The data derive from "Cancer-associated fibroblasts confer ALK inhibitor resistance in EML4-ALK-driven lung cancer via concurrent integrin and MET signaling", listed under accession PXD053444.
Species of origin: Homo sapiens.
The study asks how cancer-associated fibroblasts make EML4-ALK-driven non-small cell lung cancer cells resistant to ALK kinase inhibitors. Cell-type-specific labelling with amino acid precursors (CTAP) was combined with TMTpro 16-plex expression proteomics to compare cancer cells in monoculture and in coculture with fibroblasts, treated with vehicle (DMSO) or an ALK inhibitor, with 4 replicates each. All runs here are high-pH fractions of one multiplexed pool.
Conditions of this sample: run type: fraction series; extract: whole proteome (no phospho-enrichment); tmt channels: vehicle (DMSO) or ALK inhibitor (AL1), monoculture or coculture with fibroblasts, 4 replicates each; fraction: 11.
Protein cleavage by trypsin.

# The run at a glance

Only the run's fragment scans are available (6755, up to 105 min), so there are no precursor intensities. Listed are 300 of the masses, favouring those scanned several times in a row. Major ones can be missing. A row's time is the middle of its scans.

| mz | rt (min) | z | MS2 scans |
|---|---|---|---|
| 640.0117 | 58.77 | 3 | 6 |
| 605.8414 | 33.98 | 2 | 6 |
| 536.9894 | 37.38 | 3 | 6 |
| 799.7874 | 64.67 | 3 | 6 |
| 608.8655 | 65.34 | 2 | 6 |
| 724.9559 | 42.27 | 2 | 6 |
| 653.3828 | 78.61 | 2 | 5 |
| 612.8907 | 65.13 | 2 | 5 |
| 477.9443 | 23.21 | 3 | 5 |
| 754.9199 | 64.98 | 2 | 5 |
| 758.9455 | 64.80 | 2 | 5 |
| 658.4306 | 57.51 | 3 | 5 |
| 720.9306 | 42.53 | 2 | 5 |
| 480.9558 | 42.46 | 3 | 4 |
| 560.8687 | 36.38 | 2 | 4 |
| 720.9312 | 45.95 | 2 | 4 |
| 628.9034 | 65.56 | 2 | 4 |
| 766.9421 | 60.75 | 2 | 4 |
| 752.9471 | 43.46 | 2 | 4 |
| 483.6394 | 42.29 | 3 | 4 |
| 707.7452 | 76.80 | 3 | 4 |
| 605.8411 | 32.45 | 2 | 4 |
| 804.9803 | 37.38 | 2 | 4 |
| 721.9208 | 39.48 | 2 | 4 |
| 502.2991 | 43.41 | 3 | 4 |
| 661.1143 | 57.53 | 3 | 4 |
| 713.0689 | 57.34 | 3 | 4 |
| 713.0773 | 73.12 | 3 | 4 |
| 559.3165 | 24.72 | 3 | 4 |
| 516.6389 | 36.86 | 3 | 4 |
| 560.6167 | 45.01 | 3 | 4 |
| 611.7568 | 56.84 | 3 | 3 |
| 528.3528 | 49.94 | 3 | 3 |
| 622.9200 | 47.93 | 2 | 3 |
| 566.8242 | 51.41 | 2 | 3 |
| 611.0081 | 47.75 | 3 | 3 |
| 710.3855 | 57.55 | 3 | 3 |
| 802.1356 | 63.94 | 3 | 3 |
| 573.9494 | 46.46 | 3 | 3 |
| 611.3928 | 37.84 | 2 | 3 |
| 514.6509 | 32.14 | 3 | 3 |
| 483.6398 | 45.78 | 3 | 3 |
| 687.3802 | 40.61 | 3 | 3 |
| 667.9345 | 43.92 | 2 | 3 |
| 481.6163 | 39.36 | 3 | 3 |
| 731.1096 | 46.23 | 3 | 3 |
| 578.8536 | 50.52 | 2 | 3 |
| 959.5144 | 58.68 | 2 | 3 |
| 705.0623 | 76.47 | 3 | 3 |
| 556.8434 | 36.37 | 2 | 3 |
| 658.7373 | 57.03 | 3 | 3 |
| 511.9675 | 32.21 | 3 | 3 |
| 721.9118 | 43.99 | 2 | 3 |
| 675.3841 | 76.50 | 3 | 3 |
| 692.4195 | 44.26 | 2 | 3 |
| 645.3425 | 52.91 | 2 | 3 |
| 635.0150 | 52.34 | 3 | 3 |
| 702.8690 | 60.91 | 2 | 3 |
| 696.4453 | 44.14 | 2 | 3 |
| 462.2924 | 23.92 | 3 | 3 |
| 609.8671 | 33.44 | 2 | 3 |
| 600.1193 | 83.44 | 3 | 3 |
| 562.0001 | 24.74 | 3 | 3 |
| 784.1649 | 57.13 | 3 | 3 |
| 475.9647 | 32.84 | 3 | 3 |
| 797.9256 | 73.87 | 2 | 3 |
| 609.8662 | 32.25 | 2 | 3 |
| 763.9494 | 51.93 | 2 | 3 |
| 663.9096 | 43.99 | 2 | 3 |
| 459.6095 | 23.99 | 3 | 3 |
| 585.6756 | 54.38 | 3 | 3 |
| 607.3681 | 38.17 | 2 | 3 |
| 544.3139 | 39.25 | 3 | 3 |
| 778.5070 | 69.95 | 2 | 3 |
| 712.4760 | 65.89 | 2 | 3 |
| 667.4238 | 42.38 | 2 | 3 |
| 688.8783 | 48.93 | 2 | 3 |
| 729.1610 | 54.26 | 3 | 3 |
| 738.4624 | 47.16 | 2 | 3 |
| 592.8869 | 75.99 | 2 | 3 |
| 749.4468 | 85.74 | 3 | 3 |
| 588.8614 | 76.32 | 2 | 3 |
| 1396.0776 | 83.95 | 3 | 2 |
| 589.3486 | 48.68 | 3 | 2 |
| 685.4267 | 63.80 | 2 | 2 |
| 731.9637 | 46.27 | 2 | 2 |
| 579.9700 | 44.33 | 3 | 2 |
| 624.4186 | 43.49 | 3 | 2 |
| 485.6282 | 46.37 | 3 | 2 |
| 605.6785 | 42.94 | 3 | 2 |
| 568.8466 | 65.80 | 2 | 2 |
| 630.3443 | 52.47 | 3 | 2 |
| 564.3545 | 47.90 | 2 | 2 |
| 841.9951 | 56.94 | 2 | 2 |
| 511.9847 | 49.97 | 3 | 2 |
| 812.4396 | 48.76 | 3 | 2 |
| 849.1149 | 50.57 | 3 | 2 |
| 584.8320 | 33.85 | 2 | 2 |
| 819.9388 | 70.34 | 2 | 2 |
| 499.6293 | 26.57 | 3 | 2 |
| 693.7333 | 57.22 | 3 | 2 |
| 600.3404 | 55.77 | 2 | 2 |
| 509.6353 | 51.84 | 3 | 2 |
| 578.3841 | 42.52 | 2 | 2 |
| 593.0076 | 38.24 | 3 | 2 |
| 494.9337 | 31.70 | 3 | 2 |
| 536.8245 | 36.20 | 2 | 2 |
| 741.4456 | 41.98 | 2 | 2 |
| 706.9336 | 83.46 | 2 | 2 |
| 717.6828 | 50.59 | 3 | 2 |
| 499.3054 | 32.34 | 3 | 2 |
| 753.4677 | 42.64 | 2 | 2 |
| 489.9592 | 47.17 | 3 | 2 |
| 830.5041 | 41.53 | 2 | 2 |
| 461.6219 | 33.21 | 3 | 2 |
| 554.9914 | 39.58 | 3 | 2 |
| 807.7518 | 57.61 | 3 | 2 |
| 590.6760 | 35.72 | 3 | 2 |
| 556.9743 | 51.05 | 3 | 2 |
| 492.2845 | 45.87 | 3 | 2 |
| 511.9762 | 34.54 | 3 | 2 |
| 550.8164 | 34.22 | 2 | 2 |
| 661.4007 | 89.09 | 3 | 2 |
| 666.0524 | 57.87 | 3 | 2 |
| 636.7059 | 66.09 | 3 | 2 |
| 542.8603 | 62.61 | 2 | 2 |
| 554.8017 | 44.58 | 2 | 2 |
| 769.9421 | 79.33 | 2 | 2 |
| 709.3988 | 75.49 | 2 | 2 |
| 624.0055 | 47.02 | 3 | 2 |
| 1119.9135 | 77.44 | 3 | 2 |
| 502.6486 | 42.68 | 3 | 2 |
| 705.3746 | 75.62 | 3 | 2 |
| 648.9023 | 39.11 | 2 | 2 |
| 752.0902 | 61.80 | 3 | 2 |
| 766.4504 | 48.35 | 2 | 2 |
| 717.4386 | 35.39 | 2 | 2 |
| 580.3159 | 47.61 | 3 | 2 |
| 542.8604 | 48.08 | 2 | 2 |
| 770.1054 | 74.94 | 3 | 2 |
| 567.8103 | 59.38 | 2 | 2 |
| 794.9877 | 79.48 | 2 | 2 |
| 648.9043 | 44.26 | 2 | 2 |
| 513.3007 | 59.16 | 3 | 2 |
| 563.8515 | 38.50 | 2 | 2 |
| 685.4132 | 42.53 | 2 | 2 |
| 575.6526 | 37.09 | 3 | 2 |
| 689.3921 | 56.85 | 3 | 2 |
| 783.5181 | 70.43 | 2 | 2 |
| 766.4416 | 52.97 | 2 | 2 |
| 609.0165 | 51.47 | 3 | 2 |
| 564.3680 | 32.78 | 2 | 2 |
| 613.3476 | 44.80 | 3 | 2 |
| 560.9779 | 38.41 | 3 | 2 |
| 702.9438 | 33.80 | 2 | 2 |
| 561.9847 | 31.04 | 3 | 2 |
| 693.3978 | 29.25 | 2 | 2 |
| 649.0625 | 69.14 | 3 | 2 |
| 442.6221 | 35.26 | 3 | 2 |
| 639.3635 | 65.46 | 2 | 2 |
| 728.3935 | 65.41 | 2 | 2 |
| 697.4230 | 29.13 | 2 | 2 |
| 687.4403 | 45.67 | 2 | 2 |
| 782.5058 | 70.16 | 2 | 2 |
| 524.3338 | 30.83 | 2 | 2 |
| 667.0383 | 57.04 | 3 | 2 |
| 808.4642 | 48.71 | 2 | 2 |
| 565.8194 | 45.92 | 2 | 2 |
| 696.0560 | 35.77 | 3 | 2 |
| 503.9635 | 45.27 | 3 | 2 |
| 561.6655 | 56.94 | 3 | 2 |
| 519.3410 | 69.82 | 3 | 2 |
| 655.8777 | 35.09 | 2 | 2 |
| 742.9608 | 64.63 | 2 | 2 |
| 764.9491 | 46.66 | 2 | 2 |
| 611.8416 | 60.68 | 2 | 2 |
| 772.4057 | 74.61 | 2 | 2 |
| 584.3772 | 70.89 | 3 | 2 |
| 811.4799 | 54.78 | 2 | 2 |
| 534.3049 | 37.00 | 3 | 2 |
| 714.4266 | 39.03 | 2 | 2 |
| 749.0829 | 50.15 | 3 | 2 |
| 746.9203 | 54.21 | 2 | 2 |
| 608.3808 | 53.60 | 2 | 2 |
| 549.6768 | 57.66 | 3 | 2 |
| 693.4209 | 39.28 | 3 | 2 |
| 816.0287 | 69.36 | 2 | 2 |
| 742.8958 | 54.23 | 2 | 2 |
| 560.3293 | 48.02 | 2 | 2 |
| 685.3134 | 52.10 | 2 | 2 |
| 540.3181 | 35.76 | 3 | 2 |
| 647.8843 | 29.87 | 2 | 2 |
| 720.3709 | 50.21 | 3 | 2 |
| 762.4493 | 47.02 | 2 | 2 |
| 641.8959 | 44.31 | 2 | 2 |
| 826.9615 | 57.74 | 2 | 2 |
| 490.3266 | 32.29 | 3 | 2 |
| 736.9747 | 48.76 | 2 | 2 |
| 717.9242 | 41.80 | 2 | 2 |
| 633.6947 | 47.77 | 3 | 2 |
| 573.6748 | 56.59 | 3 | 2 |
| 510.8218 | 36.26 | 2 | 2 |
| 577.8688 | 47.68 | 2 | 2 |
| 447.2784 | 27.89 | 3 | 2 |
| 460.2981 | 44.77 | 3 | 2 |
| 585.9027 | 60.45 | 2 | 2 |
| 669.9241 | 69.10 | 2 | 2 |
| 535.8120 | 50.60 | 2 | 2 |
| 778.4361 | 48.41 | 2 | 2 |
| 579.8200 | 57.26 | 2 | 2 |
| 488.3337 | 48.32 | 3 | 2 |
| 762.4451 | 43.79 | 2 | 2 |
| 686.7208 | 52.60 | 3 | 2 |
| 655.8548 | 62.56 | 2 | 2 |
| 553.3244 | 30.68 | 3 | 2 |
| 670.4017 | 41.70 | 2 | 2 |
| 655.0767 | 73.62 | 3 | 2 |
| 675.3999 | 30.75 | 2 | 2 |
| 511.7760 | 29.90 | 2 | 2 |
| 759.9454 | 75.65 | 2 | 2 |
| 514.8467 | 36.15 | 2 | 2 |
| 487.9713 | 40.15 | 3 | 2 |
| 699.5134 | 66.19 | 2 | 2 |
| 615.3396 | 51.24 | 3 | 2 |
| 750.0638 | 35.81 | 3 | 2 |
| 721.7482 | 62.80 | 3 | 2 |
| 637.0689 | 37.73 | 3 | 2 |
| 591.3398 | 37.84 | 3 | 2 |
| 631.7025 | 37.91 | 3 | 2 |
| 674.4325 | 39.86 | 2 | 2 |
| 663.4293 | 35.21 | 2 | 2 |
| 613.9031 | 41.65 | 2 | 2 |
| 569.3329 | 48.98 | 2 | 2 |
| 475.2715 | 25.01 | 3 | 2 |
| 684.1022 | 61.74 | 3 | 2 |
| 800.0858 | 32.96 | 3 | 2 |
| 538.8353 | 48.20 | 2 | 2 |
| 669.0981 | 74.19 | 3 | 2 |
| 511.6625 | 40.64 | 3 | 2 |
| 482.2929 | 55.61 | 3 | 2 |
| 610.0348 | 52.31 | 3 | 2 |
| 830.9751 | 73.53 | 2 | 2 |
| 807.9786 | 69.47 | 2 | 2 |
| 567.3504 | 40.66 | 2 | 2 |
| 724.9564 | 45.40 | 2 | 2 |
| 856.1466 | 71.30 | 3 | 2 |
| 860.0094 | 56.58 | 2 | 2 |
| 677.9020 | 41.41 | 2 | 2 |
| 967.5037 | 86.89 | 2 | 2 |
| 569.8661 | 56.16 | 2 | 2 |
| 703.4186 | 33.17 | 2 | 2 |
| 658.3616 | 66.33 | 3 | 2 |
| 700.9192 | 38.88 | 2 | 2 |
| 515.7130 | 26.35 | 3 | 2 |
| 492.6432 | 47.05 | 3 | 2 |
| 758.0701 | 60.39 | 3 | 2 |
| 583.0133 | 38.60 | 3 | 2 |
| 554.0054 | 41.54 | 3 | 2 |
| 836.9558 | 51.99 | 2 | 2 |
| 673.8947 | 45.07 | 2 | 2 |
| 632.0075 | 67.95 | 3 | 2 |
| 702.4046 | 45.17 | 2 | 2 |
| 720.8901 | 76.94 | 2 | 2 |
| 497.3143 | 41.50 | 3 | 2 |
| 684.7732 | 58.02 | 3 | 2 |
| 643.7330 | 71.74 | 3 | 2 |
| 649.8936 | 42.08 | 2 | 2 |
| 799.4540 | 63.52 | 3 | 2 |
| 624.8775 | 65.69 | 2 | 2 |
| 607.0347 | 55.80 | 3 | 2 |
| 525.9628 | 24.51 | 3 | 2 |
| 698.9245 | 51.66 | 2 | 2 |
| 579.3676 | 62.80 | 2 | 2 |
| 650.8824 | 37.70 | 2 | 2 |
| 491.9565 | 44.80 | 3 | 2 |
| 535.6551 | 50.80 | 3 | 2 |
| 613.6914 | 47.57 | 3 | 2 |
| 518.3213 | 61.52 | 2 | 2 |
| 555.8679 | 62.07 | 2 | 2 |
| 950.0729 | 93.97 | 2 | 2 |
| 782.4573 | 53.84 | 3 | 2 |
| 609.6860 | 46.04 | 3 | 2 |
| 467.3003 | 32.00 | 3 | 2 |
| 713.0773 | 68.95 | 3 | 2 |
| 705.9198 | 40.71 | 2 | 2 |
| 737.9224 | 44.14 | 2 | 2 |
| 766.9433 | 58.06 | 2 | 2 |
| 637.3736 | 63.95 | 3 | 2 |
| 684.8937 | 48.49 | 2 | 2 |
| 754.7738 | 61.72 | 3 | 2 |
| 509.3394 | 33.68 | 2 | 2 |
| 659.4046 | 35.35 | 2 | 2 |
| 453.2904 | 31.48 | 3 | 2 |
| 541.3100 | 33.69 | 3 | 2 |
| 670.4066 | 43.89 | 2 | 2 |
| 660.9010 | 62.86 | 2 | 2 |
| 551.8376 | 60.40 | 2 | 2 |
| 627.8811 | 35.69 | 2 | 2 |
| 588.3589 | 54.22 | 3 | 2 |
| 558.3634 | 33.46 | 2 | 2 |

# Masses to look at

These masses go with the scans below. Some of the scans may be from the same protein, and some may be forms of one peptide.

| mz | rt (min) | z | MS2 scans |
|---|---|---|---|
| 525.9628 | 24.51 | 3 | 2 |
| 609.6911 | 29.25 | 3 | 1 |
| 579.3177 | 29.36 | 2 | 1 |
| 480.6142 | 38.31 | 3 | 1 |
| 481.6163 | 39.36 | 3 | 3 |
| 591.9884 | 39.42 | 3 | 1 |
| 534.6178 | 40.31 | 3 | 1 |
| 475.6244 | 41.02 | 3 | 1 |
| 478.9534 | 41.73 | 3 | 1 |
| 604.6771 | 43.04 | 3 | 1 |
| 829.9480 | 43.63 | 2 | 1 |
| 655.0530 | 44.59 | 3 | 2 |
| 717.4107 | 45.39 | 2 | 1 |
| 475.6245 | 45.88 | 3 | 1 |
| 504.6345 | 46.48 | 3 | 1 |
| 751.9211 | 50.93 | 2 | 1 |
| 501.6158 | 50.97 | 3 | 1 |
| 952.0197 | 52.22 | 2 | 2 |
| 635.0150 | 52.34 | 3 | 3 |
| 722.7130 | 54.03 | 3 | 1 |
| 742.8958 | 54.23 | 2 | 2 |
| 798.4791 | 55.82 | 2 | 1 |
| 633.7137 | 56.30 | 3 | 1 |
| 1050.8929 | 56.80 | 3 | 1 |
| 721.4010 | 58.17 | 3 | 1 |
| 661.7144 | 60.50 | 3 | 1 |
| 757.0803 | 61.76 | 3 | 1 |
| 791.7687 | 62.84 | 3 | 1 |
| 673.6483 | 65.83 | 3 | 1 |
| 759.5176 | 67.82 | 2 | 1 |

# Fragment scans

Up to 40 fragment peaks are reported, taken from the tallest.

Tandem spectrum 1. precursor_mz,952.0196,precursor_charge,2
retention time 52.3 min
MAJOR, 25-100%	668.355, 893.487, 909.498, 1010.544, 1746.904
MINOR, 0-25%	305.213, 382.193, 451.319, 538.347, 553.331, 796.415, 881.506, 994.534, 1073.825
Interpreted peaks:
  451.319 y1 +K[TMTpro]
  538.347 y2 +S
  893.487 y5 +PEE
  994.534 y6 +T
  553.331 b2 +[TMTpro]-TF
  668.355 b3 +D
  796.415 b4 +Q
  909.498 b5 +L
  1010.544 b6 +T
  881.506 a5
  305.213 cleaved tag
Top hit: [TMTpro]-TFDQLTPEESK[TMTpro] [confident]

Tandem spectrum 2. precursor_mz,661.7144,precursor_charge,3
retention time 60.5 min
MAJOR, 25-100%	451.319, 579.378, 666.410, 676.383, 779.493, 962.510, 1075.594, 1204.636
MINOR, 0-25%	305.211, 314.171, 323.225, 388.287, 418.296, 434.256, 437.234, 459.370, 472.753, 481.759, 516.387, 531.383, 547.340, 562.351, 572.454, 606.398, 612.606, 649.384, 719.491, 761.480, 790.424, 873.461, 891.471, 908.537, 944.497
Interpreted peaks:
  451.319 y1 +K[TMTpro]
  579.378 y2 +Q
  666.410 y3 +S
  779.493 y4 +L
  908.537 y5 +E
  434.256 b1 +[TMTpro]-E
  547.340 b2 +L
  676.383 b3 +E
  790.424 b4 +N
  891.471 b5 +T
  962.510 b6 +A
  1075.594 b7 +L
  1204.636 b8 +E
  562.351 y2-NH3
  649.384 y3-NH3
  761.480 y4-H2O
  873.461 b5-H2O
  944.497 b6-H2O
  314.171 internal ALE
Top hit: [TMTpro]-ELENTALELSQK[TMTpro] [confident]

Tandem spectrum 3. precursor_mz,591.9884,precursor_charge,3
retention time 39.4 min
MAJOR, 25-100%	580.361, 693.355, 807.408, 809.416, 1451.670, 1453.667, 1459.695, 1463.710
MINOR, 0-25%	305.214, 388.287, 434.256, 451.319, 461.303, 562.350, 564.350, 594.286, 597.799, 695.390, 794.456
Interpreted peaks:
  451.319 y1 +K[TMTpro]
  580.361 y2 +E
  695.390 y3 +D
  794.456 y4 +V
  434.256 b1 +[TMTpro]-E
  594.286 b2 +C[Carbamidomethyl]
  693.355 b3 +V
  597.799 b7++
  562.350 y2-H2O
  305.214 cleaved tag
Top hit: [TMTpro]-EC[Carbamidomethyl]VMRVDEK[TMTpro] [confident]

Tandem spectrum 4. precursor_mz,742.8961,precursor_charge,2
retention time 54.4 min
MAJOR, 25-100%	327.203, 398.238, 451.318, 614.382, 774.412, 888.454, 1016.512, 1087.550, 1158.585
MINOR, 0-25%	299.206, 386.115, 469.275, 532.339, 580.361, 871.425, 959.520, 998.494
Interpreted peaks:
  451.318 y1 +K[TMTpro]
  614.382 y2 +Y
  774.412 y3 +C[Carbamidomethyl]
  871.425 b5
Top hit: [TMTpro]-MFGAC[Carbamidomethyl]YK[TMTpro] [possible]

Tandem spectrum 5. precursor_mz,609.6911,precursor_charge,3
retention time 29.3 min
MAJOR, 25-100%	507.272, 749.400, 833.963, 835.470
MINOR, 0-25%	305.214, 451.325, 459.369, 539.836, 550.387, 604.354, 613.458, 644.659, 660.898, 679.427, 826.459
Interpreted peaks:
  451.325 y1 +K[TMTpro]
  550.387 y2 +V
  679.427 y3 +E
  539.836 y6++ +SRR
  604.354 y7++ +E
  660.898 y8++ +L
  507.272 b2 +[TMTpro]-SD
  749.400 b4 +LE
  305.214 cleaved tag
Top hit: [TMTpro]-SDLESRREVK[TMTpro] [confident]

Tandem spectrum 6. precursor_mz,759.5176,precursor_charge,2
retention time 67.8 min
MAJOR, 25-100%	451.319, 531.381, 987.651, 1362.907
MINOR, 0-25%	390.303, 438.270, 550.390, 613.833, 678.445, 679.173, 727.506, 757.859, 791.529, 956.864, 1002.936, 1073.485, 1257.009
Interpreted peaks:
  451.319 y1 +K[TMTpro]
  550.390 y2 +V
  678.445 y3 +Q
  791.529 y4 +L
  987.651 y6 +PV
  531.381 b2 +[TMTpro]-LI
  727.506 b4 +PV
  390.303 a1
  438.270 internal PVLQ
Top hit: [TMTpro]-LIPVLQVK[TMTpro] [confident]

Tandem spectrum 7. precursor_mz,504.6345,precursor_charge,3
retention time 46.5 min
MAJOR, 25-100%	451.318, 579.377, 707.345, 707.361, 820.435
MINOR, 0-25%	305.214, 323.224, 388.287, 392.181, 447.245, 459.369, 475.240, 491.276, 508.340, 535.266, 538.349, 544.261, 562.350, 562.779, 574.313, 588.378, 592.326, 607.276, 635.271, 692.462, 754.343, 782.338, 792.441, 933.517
Interpreted peaks:
  451.318 y1 +K[TMTpro]
  579.377 y2 +Q
  692.462 y3 +I
  491.276 b2 +[TMTpro]-GE
  592.326 b3 +T
  707.345 b4 +D
  820.435 b5 +L
  933.517 b6 +I
  562.350 y2-NH3
  574.313 b3-H2O
  792.441 a5
  305.214 cleaved tag
Top hit: [TMTpro]-GETDLIQK[TMTpro] [confident]

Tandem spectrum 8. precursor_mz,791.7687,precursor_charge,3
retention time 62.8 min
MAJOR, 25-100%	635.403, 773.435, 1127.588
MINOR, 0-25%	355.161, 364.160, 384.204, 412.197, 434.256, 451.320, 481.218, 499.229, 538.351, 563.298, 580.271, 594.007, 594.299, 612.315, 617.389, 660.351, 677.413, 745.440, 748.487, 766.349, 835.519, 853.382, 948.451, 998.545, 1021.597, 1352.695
Interpreted peaks:
  451.320 y1 +K[TMTpro]
  538.351 y2 +S
  635.403 y3 +P
  748.487 y4 +L
  835.519 y5 +S
  1021.597 y6 +W
  434.256 b1 +[TMTpro]-E
  563.298 b2 +E
  660.351 b3 +P
  773.435 b4 +I
  998.545 b6 +PQ
  1127.588 b7 +E
  1352.695 b9 +PQ
  617.389 y3-H2O
  745.440 a4
  355.161 internal PQE
  412.197 internal PQW
  499.229 internal PQWS
  580.271 internal PQEPQ
  612.315 internal PQWSL
  766.349 internal PQEPQW
Top hit: [TMTpro]-EEPIPQEPQWSLPSK[TMTpro] [confident]

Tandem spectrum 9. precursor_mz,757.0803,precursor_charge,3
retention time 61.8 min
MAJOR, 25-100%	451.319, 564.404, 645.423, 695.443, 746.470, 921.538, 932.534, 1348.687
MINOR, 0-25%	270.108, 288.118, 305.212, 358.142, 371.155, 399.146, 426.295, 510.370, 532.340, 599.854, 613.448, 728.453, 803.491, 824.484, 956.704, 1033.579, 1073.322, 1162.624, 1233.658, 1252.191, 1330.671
Interpreted peaks:
  451.319 y1 +K[TMTpro]
  564.404 y2 +I
  695.443 y3 +M
  824.484 y4 +E
  921.538 y5 +P
  532.340 b2 +[TMTpro]-NL
  645.423 b3 +L
  746.470 b4 +T
  803.491 b5 +G
  932.534 b6 +E
  1033.579 b7 +T
  1162.624 b8 +E
  1233.658 b9 +A
  1348.687 b10 +D
  728.453 b4-H2O
  1330.671 b10-H2O
  270.108 internal TGE-H2O
  288.118 internal TGE
  358.142 internal PEM
  305.212 cleaved tag
Top hit: [TMTpro]-NLLTGETEADPEMIK[TMTpro] [confident]

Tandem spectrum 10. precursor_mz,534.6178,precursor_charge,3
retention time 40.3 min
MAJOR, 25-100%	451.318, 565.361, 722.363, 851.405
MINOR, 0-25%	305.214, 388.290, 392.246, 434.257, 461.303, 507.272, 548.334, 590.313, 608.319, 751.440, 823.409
Interpreted peaks:
  451.318 y1 +K[TMTpro]
  565.361 y2 +N
  751.440 y3 +W
  392.246 b1 +[TMTpro]-S
  507.272 b2 +D
  608.319 b3 +T
  722.363 b4 +N
  851.405 b5 +E
  548.334 y2-NH3
  590.313 b3-H2O
  823.409 a5
  305.214 cleaved tag
Top hit: [TMTpro]-SDTNEWNK[TMTpro] [confident]

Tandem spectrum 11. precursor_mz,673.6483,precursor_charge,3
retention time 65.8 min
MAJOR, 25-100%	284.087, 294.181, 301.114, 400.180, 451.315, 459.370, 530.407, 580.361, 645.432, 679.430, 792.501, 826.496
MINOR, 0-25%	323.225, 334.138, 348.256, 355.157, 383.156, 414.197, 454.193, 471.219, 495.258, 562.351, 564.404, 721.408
Interpreted peaks: -
Top hit: no reliable match

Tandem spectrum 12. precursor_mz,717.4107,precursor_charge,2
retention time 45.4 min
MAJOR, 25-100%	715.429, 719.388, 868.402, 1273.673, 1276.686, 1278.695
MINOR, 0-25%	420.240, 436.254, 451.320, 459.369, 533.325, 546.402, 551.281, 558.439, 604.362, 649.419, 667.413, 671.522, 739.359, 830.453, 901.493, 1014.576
Interpreted peaks:
  451.320 y1 +K[TMTpro]
  715.429 y3 +TY
  830.453 y4 +D
  901.493 y5 +A
  1014.576 y6 +I
  420.240 b1 +[TMTpro]-D
  533.325 b2 +I
  604.362 b3 +A
  719.388 b4 +D
Top hit: [TMTpro]-DIADTYK[TMTpro] [confident]

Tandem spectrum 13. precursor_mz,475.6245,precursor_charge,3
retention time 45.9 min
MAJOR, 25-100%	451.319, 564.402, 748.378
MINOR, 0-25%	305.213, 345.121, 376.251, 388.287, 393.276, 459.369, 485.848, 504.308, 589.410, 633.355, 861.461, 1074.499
Interpreted peaks:
  451.319 y1 +K[TMTpro]
  564.402 y2 +L
  376.251 b1 +[TMTpro]-A
  504.308 b2 +Q
  633.355 b3 +E
  748.378 b4 +D
  861.461 b5 +I
  305.213 cleaved tag
Top hit: [TMTpro]-AQEDILK[TMTpro] [confident]

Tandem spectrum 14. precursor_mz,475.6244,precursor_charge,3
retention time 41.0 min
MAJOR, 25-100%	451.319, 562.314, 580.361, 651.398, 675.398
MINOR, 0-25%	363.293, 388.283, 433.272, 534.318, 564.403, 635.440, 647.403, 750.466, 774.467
Interpreted peaks:
  451.319 y1 +K[TMTpro]
  580.361 y2 +E
  651.398 y3 +A
  750.466 y4 +V
  433.272 b1 +[TMTpro]-Q
  562.314 b2 +E
  675.398 b3 +I
  774.467 b4 +V
  534.318 a2
  647.403 a3
Top hit: [TMTpro]-QEIVAEK[TMTpro] [confident]

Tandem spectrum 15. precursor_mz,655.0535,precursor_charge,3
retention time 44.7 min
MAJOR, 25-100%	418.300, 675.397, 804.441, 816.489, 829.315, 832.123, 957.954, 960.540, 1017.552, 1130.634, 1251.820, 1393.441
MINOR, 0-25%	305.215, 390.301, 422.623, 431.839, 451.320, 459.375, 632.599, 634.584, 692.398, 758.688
Interpreted peaks:
  451.320 y1 +K[TMTpro]
  418.300 b1 +[TMTpro]-I
  675.397 b3 +QE
  804.441 b4 +E
  1017.552 b6 +NV
  1130.634 b7 +I
  692.398 b9++ +PR
  816.489 y4-NH3
  390.301 a1
  305.215 cleaved tag
Top hit: [TMTpro]-IQEENVIPREK[TMTpro] [confident]

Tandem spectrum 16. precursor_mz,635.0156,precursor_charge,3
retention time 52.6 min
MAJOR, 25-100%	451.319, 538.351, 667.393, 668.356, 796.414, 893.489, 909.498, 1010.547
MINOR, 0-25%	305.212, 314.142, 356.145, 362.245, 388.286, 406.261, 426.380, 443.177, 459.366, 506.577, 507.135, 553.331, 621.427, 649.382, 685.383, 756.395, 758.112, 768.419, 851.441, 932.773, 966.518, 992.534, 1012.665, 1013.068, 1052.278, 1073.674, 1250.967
The same neutral mass as scan 1, in a different charge state and at about the same time. Recurring here: scan 1's b2, b3, b4, b5, b6, y1, y2 and y5.
Interpreted peaks:
  451.319 y1 +K[TMTpro]
  538.351 y2 +S
  667.393 y3 +E
  893.489 y5 +PE
  406.261 b1 +[TMTpro]-T
  553.331 b2 +F
  668.356 b3 +D
  796.414 b4 +Q
  909.498 b5 +L
  1010.547 b6 +T
  649.382 y3-H2O
  992.534 b6-H2O
  768.419 a4
  356.145 internal PEE
  443.177 internal PEES
  305.212 cleaved tag
Top hit: [TMTpro]-TFDQLTPEESK[TMTpro] [confident]

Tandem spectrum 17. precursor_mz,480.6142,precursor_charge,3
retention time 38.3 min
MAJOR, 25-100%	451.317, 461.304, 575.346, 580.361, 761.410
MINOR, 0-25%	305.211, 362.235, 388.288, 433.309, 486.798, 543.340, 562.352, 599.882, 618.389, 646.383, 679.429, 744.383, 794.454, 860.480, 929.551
Interpreted peaks:
  451.317 y1 +K[TMTpro]
  580.361 y2 +E
  679.429 y3 +V
  794.454 y4 +D
  362.235 b1 +[TMTpro]-G
  461.304 b2 +V
  575.346 b3 +N
  646.383 b4 +A
  761.410 b5 +D
  860.480 b6 +V
  562.352 y2-H2O
  744.383 b5-NH3
  433.309 a2
  618.389 a4
Top hit: [TMTpro]-GVNADVEK[TMTpro] [confident]

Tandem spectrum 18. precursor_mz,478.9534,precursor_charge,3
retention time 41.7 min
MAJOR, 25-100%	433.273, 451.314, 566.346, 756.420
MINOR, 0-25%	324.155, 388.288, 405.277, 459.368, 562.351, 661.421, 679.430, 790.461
Interpreted peaks:
  566.346 y2 +DK[TMTpro]
  679.430 y3 +I
  433.273 b1 +[TMTpro]-Q
  756.420 b4 +PPE
  661.421 y3-H2O
  790.461 y4-H2O
  405.277 a1
  324.155 internal PPE
Top hit: [TMTpro]-QPPEIDK[TMTpro] [confident]

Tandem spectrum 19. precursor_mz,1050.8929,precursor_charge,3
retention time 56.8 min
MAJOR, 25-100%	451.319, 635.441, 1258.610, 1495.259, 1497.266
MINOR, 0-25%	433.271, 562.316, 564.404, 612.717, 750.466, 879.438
Interpreted peaks:
  451.319 y1 +K[TMTpro]
  564.404 y2 +L
  635.441 y3 +A
  750.466 y4 +D
  433.271 b1 +[TMTpro]-Q
  562.316 b2 +E
  879.438 b5 +STE
Top hit: [TMTpro]-QESTEYRRQVQSLTC[Carbamidomethyl]EVDALK[TMTpro] via the M+2 peak [probable]

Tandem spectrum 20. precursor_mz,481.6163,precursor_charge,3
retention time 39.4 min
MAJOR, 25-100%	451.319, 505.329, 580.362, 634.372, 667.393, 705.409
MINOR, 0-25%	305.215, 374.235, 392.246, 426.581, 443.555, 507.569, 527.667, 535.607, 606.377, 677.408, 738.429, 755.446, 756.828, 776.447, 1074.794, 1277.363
Interpreted peaks:
  451.319 y1 +K[TMTpro]
  580.362 y2 +E
  667.393 y3 +S
  738.429 y4 +A
  392.246 b1 +[TMTpro]-S
  505.329 b2 +L
  634.372 b3 +E
  705.409 b4 +A
  776.447 b5 +A
  606.377 a3
  305.215 cleaved tag
Top hit: [TMTpro]-SLEAASEK[TMTpro] [confident]

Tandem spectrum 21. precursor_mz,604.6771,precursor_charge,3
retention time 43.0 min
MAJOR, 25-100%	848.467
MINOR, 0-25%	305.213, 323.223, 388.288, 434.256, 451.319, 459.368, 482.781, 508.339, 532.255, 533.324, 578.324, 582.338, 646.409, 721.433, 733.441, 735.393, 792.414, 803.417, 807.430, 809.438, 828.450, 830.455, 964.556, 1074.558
Interpreted peaks:
  451.319 y1 +K[TMTpro]
  964.556 y5
  482.781 y5++
  434.256 b1 +[TMTpro]-E
  533.324 b2 +V
  646.409 b3 +L
  733.441 b4 +S
  848.467 b5 +D
  1074.558 b7 +PE
  721.433 y3-NH3
  830.455 b5-H2O
  305.213 cleaved tag
Top hit: [TMTpro]-EVLSDPEMRK[TMTpro] [confident]

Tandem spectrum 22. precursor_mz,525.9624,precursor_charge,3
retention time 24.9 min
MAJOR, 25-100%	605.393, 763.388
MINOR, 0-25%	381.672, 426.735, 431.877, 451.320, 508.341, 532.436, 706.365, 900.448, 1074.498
Interpreted peaks:
  451.320 y1 +K[TMTpro]
  508.341 y2 +G
  605.393 y3 +P
  706.365 b5
  763.388 b6 +G
  900.448 b7 +H
Top hit: [TMTpro]-SEGAGGHAPGK[TMTpro] [confident]

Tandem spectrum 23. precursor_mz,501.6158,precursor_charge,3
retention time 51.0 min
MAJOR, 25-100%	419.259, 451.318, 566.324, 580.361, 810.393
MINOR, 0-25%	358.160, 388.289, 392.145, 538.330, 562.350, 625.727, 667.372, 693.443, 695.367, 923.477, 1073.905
Interpreted peaks:
  451.318 y1 +K[TMTpro]
  580.361 y2 +E
  693.443 y3 +L
  419.259 b1 +[TMTpro]-N
  566.324 b2 +F
  695.367 b3 +E
  810.393 b4 +D
  923.477 b5 +L
  562.350 y2-H2O
  538.330 a2
  667.372 a3
  358.160 internal EDL
  392.145 internal FED
Top hit: [TMTpro]-NFEDLEK[TMTpro] [confident]

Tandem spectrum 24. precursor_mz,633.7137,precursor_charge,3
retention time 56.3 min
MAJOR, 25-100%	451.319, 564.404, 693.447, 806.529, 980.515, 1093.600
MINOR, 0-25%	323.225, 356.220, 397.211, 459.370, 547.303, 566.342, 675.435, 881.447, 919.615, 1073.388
Interpreted peaks:
  451.319 y1 +K[TMTpro]
  564.404 y2 +I
  693.447 y3 +E
  806.529 y4 +L
  919.615 y5 +L
  980.515 b6
  1093.600 b7 +L
  675.435 y3-H2O
  356.220 internal LLE
Top hit: [TMTpro]-QSMLESLLEIK[TMTpro] [likely]

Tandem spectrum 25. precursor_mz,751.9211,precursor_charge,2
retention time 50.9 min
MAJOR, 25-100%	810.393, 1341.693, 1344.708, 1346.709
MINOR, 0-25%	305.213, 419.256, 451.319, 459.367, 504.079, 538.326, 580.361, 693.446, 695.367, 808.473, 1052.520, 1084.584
The same neutral mass as scan 23, at another charge and at about the same time. The peaks in common include scan 23's b1, b3, b4, y1, y2 and y3.
Interpreted peaks:
  451.319 y1 +K[TMTpro]
  580.361 y2 +E
  693.446 y3 +L
  808.473 y4 +D
  1084.584 y6 +FE
  419.256 b1 +[TMTpro]-N
  695.367 b3 +FE
  810.393 b4 +D
  1052.520 b6 +LE
  538.326 a2
  305.213 cleaved tag
Top hit: [TMTpro]-NFEDLEK[TMTpro] [confident]

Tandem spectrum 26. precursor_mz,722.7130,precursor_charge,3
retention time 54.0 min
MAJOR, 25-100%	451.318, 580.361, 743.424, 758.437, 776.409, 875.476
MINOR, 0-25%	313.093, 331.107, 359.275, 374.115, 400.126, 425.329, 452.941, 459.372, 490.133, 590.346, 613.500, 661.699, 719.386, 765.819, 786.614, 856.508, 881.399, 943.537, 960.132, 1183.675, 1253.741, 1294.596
Interpreted peaks:
  451.318 y1 +K[TMTpro]
  580.361 y2 +E
  743.424 y3 +Y
  856.508 y4 +I
  943.537 y5 +S
  590.346 b3 +[TMTpro]-GLD
  719.386 b4 +E
  776.409 b5 +G
  875.476 b6 +V
Top hit: [TMTpro]-GLDEGVSC[Carbamidomethyl]TSIYEK[TMTpro] [confident]

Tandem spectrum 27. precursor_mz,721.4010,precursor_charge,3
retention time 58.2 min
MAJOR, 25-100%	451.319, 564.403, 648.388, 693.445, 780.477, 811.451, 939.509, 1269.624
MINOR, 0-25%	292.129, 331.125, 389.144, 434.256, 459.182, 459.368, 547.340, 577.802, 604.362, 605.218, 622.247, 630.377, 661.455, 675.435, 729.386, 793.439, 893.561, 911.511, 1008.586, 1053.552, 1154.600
Interpreted peaks:
  451.319 y1 +K[TMTpro]
  564.403 y2 +I
  693.445 y3 +E
  780.477 y4 +S
  893.561 y5 +L
  1008.586 y6 +D
  434.256 b1 +[TMTpro]-E
  547.340 b2 +L
  648.388 b3 +T
  811.451 b4 +Y
  939.509 b5 +Q
  1053.552 b6 +N
  1154.600 b7 +T
  1269.624 b8 +D
  675.435 y3-H2O
  630.377 b3-H2O
  793.439 b4-H2O
  911.511 a5
  292.129 internal YQ
  331.125 internal NTD
  459.182 internal QNTD
Top hit: [TMTpro]-ELTYQNTDLSEIK[TMTpro] [confident]

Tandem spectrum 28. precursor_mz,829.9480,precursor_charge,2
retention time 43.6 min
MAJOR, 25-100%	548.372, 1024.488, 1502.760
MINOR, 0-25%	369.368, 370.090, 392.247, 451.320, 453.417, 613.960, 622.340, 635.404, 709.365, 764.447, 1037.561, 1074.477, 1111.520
Interpreted peaks:
  451.320 y1 +K[TMTpro]
  548.372 y2 +P
  635.404 y3 +S
  764.447 y4 +E
  1037.561 y6 +SW
  392.247 b1 +[TMTpro]-S
  622.340 b3 +ET
  709.365 b4 +S
  1024.488 b6 +WE
  1111.520 b7 +S
Top hit: [TMTpro]-SETSWESPK[TMTpro] [confident]

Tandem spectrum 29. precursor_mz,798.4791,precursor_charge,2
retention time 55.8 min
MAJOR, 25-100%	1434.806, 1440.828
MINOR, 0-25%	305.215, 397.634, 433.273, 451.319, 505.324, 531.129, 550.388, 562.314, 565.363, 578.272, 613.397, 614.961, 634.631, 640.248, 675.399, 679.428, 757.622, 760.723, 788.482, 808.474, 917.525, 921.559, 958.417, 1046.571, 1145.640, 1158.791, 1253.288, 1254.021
Interpreted peaks:
  451.319 y1 +K[TMTpro]
  550.388 y2 +V
  679.428 y3 +E
  808.474 y4 +E
  921.559 y5 +L
  433.273 b1 +[TMTpro]-Q
  562.314 b2 +E
  675.399 b3 +L
  788.482 b4 +L
  917.525 b5 +E
  1046.571 b6 +E
  1145.640 b7 +V
  305.215 cleaved tag
Top hit: [TMTpro]-QELLEEVK[TMTpro] [confident]

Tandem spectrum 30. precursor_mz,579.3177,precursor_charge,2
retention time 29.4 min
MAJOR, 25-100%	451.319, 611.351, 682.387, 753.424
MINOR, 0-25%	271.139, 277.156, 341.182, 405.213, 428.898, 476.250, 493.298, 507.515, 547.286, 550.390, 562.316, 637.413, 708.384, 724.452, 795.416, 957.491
Interpreted peaks:
  451.319 y1 +K[TMTpro]
  611.351 y2 +C[Carbamidomethyl]
  682.387 y3 +A
  753.424 y4 +A
  277.156 b2 +YI
  405.213 b3 +Q
  476.250 b4 +A
  547.286 b5 +A
  271.139 internal QAA
Top hit: YIQAAC[Carbamidomethyl]K[TMTpro] [confident]

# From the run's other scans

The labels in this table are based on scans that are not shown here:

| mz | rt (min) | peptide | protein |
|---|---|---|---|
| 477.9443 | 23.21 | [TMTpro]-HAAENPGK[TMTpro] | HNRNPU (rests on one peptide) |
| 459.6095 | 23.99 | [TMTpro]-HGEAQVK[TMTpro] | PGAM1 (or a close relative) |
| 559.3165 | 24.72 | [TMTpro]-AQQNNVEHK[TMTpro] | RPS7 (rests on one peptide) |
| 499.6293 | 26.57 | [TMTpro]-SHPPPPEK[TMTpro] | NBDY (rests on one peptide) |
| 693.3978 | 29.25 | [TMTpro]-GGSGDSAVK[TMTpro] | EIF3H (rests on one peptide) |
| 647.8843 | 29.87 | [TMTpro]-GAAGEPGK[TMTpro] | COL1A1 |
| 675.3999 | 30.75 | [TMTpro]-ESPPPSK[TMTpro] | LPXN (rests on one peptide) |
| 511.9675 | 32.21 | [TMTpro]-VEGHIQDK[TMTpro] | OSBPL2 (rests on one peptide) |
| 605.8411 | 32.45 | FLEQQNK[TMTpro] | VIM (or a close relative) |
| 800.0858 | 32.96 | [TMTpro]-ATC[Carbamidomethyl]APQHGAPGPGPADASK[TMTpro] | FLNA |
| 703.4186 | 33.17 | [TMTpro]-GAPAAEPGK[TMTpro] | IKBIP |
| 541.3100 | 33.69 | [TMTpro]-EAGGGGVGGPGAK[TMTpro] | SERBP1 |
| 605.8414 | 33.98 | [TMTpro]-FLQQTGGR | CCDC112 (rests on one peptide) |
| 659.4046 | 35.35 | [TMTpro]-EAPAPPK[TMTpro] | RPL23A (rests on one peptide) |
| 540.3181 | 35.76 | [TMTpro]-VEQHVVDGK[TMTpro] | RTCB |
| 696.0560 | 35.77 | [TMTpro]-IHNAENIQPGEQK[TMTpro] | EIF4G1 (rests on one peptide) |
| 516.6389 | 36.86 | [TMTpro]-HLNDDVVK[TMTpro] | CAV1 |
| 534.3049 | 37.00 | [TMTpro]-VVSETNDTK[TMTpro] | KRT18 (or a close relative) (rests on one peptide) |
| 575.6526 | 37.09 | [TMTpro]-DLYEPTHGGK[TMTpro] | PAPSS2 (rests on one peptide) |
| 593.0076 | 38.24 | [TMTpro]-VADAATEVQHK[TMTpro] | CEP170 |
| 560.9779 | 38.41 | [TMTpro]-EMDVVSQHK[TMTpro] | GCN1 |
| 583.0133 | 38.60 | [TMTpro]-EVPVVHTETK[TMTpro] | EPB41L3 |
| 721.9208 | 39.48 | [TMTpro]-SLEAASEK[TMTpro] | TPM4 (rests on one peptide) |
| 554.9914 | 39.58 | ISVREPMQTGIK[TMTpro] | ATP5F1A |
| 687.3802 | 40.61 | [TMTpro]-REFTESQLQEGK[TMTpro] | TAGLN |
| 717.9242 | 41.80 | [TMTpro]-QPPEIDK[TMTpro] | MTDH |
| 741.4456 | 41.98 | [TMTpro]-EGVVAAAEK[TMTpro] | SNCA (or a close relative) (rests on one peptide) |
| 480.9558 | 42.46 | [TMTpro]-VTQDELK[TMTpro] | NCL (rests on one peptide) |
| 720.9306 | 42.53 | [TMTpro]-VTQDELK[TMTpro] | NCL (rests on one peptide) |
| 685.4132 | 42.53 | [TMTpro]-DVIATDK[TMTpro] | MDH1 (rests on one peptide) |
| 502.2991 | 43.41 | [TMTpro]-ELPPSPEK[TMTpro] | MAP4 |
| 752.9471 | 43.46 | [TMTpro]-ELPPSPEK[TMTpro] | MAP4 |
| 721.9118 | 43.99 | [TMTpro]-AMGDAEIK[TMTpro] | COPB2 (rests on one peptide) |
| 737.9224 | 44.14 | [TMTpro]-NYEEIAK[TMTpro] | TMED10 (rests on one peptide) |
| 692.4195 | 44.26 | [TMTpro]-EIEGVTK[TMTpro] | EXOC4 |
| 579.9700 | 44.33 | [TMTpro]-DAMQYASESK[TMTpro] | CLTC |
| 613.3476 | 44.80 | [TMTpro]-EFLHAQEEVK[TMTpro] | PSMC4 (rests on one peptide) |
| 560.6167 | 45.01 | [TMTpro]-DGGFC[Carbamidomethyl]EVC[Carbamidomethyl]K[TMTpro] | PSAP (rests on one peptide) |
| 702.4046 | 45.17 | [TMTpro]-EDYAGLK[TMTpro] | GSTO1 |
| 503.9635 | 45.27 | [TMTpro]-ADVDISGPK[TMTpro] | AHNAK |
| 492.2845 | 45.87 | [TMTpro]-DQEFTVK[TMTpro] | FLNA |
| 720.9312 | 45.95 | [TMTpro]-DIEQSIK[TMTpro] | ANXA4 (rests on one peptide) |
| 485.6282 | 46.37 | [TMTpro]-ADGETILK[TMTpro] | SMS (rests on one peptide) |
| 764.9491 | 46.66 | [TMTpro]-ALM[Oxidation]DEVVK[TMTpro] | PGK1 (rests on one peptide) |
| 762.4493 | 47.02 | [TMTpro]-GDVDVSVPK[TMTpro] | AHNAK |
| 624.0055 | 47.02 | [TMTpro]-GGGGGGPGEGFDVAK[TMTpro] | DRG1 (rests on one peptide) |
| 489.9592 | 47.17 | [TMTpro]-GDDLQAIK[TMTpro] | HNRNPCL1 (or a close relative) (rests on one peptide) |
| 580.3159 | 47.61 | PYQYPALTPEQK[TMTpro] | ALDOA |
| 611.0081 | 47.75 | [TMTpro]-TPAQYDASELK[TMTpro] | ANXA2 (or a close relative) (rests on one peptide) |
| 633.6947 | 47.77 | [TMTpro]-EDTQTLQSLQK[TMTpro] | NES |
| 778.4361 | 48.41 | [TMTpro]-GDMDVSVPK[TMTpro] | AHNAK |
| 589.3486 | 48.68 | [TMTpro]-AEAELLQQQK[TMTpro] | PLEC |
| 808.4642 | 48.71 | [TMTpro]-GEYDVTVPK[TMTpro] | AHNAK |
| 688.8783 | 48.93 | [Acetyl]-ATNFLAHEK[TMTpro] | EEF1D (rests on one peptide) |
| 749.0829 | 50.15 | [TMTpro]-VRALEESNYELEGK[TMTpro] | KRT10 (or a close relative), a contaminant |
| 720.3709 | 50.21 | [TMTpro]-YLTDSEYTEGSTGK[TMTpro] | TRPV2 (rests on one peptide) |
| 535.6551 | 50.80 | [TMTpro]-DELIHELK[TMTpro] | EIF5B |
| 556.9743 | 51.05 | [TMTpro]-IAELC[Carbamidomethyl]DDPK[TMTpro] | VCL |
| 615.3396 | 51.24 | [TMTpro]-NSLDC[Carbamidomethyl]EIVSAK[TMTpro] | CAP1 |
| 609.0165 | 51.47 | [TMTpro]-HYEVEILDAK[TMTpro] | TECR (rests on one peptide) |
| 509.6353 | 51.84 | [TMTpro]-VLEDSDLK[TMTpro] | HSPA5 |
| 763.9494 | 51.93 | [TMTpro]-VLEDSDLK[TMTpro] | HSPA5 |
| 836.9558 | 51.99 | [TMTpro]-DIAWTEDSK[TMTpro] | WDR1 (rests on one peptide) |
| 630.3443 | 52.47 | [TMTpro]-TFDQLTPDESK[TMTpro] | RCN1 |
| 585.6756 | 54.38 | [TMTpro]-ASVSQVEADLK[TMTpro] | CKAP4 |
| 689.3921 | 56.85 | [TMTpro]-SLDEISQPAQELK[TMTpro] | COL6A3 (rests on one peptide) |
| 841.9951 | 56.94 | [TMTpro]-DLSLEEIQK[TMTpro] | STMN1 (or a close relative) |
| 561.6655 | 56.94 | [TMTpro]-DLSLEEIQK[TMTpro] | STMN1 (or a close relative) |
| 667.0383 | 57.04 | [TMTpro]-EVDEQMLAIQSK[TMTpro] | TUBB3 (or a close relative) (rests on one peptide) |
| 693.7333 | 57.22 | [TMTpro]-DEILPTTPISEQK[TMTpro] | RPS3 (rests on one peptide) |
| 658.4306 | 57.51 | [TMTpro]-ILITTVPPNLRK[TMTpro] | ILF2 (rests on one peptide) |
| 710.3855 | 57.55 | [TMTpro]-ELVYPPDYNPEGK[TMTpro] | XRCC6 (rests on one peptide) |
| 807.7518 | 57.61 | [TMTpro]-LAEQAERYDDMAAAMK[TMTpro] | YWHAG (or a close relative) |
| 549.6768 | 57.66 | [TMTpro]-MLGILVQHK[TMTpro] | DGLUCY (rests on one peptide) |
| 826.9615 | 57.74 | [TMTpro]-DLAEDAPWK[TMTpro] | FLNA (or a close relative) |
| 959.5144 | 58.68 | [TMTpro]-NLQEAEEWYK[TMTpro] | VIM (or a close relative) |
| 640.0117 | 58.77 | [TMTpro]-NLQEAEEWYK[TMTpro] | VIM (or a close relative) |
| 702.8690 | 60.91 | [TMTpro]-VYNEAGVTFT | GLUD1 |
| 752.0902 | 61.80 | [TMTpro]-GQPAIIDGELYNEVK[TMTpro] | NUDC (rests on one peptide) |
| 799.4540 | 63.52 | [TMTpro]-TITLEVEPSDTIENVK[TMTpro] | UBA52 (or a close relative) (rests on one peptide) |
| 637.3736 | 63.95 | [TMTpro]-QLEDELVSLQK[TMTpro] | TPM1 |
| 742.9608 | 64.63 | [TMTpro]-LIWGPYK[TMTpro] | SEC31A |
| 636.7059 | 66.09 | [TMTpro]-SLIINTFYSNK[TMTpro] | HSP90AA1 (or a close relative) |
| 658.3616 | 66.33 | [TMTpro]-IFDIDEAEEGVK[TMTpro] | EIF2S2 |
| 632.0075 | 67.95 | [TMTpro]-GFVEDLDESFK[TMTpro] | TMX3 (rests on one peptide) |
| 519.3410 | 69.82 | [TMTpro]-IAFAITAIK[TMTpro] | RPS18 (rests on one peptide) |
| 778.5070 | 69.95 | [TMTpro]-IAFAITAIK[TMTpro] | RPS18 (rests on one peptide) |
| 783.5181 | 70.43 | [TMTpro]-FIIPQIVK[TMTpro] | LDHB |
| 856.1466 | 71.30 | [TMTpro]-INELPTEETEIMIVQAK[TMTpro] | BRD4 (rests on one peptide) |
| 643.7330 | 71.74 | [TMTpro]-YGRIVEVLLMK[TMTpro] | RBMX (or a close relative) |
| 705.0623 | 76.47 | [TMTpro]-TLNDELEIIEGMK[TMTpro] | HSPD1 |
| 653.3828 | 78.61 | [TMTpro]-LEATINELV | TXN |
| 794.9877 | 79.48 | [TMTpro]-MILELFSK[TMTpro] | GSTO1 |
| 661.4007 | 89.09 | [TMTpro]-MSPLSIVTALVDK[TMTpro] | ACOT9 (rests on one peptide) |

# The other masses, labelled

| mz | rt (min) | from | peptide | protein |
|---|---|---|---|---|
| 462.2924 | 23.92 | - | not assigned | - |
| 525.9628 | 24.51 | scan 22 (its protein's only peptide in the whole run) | [TMTpro]-SEGAGGHAPGK[TMTpro] | PRKAB2 (rests on one peptide) |
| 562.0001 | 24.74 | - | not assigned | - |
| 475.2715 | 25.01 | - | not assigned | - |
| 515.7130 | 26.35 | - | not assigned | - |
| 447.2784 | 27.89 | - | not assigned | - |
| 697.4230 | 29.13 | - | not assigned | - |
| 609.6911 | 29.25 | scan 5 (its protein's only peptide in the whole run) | [TMTpro]-SDLESRREVK[TMTpro] | RAB2A (rests on one peptide) |
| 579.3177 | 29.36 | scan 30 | YIQAAC[Carbamidomethyl]K[TMTpro] | CLTC (or a close relative) |
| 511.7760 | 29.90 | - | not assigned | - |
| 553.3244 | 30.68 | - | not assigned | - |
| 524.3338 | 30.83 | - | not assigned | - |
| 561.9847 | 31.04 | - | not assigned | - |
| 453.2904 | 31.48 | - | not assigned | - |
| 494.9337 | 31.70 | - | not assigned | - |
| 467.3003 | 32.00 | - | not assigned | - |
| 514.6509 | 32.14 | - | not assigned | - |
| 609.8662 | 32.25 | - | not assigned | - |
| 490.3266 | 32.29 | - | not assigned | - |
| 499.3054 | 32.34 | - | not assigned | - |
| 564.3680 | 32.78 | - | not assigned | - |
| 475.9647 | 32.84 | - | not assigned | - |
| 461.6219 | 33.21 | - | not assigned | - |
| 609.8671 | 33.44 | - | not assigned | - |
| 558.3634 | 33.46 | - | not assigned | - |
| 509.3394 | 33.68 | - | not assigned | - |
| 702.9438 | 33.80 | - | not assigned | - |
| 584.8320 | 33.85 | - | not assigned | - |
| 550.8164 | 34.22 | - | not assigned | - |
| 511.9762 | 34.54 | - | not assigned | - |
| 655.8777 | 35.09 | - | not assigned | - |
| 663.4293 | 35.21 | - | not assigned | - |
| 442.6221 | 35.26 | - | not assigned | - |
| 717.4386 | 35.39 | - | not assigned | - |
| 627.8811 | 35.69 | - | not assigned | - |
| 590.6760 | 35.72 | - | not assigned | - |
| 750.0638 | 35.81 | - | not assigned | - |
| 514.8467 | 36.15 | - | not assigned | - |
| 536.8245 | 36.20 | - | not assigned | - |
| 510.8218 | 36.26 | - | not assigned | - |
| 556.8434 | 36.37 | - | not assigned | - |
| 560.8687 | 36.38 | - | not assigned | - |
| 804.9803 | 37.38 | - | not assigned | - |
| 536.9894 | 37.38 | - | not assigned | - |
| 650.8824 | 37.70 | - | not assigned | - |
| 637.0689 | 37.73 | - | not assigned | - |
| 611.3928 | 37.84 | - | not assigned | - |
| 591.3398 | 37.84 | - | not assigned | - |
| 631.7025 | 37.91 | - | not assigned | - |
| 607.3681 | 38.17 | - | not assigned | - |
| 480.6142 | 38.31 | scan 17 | [TMTpro]-GVNADVEK[TMTpro] | DNAJC3 |
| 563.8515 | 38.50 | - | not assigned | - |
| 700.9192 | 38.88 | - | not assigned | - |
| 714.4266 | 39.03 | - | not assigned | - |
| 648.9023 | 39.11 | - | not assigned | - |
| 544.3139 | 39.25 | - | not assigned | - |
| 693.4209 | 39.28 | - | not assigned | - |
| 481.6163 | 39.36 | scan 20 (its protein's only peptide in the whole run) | [TMTpro]-SLEAASEK[TMTpro] | TPM4 (rests on one peptide) |
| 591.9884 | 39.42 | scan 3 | [TMTpro]-EC[Carbamidomethyl]VMRVDEK[TMTpro] | TLN1 |
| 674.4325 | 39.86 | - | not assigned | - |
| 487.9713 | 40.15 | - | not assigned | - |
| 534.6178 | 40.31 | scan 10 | [TMTpro]-SDTNEWNK[TMTpro] | RAI14 |
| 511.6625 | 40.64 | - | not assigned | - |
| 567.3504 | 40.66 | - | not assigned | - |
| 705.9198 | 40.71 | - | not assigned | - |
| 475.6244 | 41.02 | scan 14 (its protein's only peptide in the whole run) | [TMTpro]-QEIVAEK[TMTpro] | CORO1C (rests on one peptide) |
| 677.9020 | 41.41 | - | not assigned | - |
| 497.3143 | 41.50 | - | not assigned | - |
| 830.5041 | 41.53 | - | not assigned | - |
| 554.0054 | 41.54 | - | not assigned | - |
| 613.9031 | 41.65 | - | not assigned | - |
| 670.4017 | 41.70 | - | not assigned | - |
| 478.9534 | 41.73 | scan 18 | [TMTpro]-QPPEIDK[TMTpro] | MTDH |
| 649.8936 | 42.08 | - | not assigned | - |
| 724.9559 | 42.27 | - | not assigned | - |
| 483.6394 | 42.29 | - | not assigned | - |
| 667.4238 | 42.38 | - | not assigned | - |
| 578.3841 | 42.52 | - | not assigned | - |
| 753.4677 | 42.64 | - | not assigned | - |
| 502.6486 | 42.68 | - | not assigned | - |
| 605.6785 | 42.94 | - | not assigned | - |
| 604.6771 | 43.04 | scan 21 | [TMTpro]-EVLSDPEMRK[TMTpro] | DNAJC3 |
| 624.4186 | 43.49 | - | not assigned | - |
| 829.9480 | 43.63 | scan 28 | [TMTpro]-SETSWESPK[TMTpro] | MTDH |
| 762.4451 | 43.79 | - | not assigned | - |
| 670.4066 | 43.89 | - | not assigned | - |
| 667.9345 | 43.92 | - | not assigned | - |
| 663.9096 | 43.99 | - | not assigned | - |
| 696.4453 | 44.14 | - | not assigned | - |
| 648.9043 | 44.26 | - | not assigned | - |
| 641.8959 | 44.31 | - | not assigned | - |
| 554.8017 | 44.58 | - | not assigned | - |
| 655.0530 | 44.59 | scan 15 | [TMTpro]-IQEENVIPREK[TMTpro] | LRPPRC |
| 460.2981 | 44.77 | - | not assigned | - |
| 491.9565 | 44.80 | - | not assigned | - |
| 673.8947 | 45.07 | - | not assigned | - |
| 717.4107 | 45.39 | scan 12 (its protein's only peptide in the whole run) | [TMTpro]-DIADTYK[TMTpro] | HSDL1 (rests on one peptide) |
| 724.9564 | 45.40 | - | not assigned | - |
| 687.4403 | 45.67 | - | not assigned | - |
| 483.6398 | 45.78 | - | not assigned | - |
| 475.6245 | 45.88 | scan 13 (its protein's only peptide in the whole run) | [TMTpro]-AQEDILK[TMTpro] | EPB41L2 (rests on one peptide) |
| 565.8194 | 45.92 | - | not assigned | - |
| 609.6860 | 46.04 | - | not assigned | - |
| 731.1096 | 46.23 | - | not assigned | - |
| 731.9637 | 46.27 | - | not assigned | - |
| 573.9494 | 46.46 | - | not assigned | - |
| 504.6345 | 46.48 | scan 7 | [TMTpro]-GETDLIQK[TMTpro] | LRPPRC |
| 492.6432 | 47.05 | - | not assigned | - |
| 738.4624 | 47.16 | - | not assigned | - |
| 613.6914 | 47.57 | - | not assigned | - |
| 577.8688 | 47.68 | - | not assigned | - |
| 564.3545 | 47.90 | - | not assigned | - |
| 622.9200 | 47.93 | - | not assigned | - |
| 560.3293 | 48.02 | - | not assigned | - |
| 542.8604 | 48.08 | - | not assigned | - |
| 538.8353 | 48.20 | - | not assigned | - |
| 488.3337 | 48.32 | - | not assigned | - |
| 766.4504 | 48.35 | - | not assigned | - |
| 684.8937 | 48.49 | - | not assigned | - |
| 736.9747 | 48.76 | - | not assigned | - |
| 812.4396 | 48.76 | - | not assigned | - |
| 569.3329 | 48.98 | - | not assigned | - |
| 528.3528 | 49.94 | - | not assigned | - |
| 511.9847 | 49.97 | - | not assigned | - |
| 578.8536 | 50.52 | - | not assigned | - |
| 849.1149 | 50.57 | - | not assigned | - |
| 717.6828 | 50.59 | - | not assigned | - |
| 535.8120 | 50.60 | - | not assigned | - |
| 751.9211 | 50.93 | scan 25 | [TMTpro]-NFEDLEK[TMTpro] | NEXN |
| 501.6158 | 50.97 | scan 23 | [TMTpro]-NFEDLEK[TMTpro] | NEXN |
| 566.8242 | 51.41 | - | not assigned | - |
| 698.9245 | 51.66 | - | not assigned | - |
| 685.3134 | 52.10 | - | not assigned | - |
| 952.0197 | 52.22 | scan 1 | [TMTpro]-TFDQLTPEESK[TMTpro] | CALU |
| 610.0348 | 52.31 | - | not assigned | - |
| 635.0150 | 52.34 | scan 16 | [TMTpro]-TFDQLTPEESK[TMTpro] | CALU |
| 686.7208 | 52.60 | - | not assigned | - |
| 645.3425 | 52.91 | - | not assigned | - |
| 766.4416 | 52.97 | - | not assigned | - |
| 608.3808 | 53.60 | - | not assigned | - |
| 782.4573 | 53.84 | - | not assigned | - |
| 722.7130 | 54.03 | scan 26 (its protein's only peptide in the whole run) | [TMTpro]-GLDEGVSC[Carbamidomethyl]TSIYEK[TMTpro] | ATP13A3 (rests on one peptide) |
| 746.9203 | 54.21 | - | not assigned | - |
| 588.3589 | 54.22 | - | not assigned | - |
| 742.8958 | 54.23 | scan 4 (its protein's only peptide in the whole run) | [TMTpro]-MFGAC[Carbamidomethyl]YK[TMTpro] (only a guess) | ANKRD13C-DT, if the peptide is right (rests on one peptide) |
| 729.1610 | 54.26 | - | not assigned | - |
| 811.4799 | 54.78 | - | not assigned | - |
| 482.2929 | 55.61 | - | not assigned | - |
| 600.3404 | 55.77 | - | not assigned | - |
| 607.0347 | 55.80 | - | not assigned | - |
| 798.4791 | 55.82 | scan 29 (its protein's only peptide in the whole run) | [TMTpro]-QELLEEVK[TMTpro] | VASP (rests on one peptide) |
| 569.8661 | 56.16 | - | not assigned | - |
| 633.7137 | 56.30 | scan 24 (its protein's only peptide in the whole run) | [TMTpro]-QSMLESLLEIK[TMTpro] (uncertain) | MTMR8, if the peptide is right (rests on one peptide) |
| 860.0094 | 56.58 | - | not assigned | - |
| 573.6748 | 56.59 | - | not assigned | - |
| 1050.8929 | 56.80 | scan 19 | [TMTpro]-QESTEYRRQVQSLTC[Carbamidomethyl]EVDALK[TMTpro] via the M+2 peak | VIM |
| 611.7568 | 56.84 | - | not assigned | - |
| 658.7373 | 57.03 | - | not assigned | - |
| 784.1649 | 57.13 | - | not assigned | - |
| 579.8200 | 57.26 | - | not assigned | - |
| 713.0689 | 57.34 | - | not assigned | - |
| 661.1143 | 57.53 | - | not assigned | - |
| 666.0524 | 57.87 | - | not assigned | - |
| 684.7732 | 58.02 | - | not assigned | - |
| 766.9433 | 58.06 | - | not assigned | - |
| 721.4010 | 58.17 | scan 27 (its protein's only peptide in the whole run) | [TMTpro]-ELTYQNTDLSEIK[TMTpro] | LRRFIP1 (rests on one peptide) |
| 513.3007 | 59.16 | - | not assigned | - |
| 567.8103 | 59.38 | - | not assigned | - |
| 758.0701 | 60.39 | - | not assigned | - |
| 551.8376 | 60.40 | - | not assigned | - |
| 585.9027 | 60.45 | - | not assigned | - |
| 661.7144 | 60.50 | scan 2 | [TMTpro]-ELENTALELSQK[TMTpro] | GOLGA4 |
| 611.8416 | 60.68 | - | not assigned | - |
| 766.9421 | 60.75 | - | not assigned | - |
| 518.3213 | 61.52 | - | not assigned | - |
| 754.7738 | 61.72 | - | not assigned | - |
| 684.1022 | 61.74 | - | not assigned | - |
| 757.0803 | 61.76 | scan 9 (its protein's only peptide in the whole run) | [TMTpro]-NLLTGETEADPEMIK[TMTpro] | CLPTM1 (rests on one peptide) |
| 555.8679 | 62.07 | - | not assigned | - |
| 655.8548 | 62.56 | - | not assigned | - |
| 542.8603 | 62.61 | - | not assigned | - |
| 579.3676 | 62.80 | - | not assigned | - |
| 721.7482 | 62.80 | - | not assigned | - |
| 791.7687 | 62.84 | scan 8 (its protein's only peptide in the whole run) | [TMTpro]-EEPIPQEPQWSLPSK[TMTpro] | MAP7D1 (rests on one peptide) |
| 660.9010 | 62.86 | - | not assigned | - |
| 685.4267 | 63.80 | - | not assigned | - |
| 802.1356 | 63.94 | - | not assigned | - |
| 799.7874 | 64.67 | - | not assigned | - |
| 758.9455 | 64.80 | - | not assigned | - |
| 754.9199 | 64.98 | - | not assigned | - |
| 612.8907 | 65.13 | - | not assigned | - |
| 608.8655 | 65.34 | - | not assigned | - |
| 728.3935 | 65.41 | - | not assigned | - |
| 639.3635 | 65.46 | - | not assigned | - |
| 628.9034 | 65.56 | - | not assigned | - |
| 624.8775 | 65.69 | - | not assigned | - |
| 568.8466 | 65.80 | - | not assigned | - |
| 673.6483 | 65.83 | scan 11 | not assigned | - |
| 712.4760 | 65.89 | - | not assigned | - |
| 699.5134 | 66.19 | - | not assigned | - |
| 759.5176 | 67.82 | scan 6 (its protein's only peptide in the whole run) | [TMTpro]-LIPVLQVK[TMTpro] | KANK2 (rests on one peptide) |
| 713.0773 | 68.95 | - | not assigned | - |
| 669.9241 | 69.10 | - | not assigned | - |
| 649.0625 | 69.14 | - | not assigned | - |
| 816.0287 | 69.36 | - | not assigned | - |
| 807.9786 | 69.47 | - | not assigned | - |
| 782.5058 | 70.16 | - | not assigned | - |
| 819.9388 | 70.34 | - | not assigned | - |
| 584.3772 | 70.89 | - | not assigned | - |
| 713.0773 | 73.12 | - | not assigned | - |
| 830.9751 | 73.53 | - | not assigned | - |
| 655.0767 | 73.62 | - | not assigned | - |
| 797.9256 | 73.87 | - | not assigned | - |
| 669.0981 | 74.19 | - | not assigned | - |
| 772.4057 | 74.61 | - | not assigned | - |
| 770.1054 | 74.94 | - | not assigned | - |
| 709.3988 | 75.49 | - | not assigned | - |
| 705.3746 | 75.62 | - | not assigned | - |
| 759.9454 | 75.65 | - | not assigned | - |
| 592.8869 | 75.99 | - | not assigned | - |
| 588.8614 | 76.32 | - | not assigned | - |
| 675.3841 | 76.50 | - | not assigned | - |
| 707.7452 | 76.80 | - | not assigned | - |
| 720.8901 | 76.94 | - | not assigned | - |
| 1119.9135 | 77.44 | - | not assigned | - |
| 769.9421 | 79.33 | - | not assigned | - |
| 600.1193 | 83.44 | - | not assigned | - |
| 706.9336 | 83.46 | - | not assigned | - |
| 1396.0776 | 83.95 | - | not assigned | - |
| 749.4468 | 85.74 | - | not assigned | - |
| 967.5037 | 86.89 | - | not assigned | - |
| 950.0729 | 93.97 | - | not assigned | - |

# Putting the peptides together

- Scans 7 and 15: 2 peptides of Leucine-rich PPR motif-containing protein, mitochondrial (LRPPRC, P42704). These scans cover residues 869-876 and 981-991 of its 1394 residues.
- Scans 17 and 21: 2 peptides of DnaJ homolog subfamily C member 3 (DNAJC3, Q13217). These scans cover residues 32-39 and 447-456 of its 504 residues.
- Scans 18 and 28: 2 peptides of Protein LYRIC (MTDH, Q86UE4). These scans cover residues 151-157 and 562-570 of its 582 residues.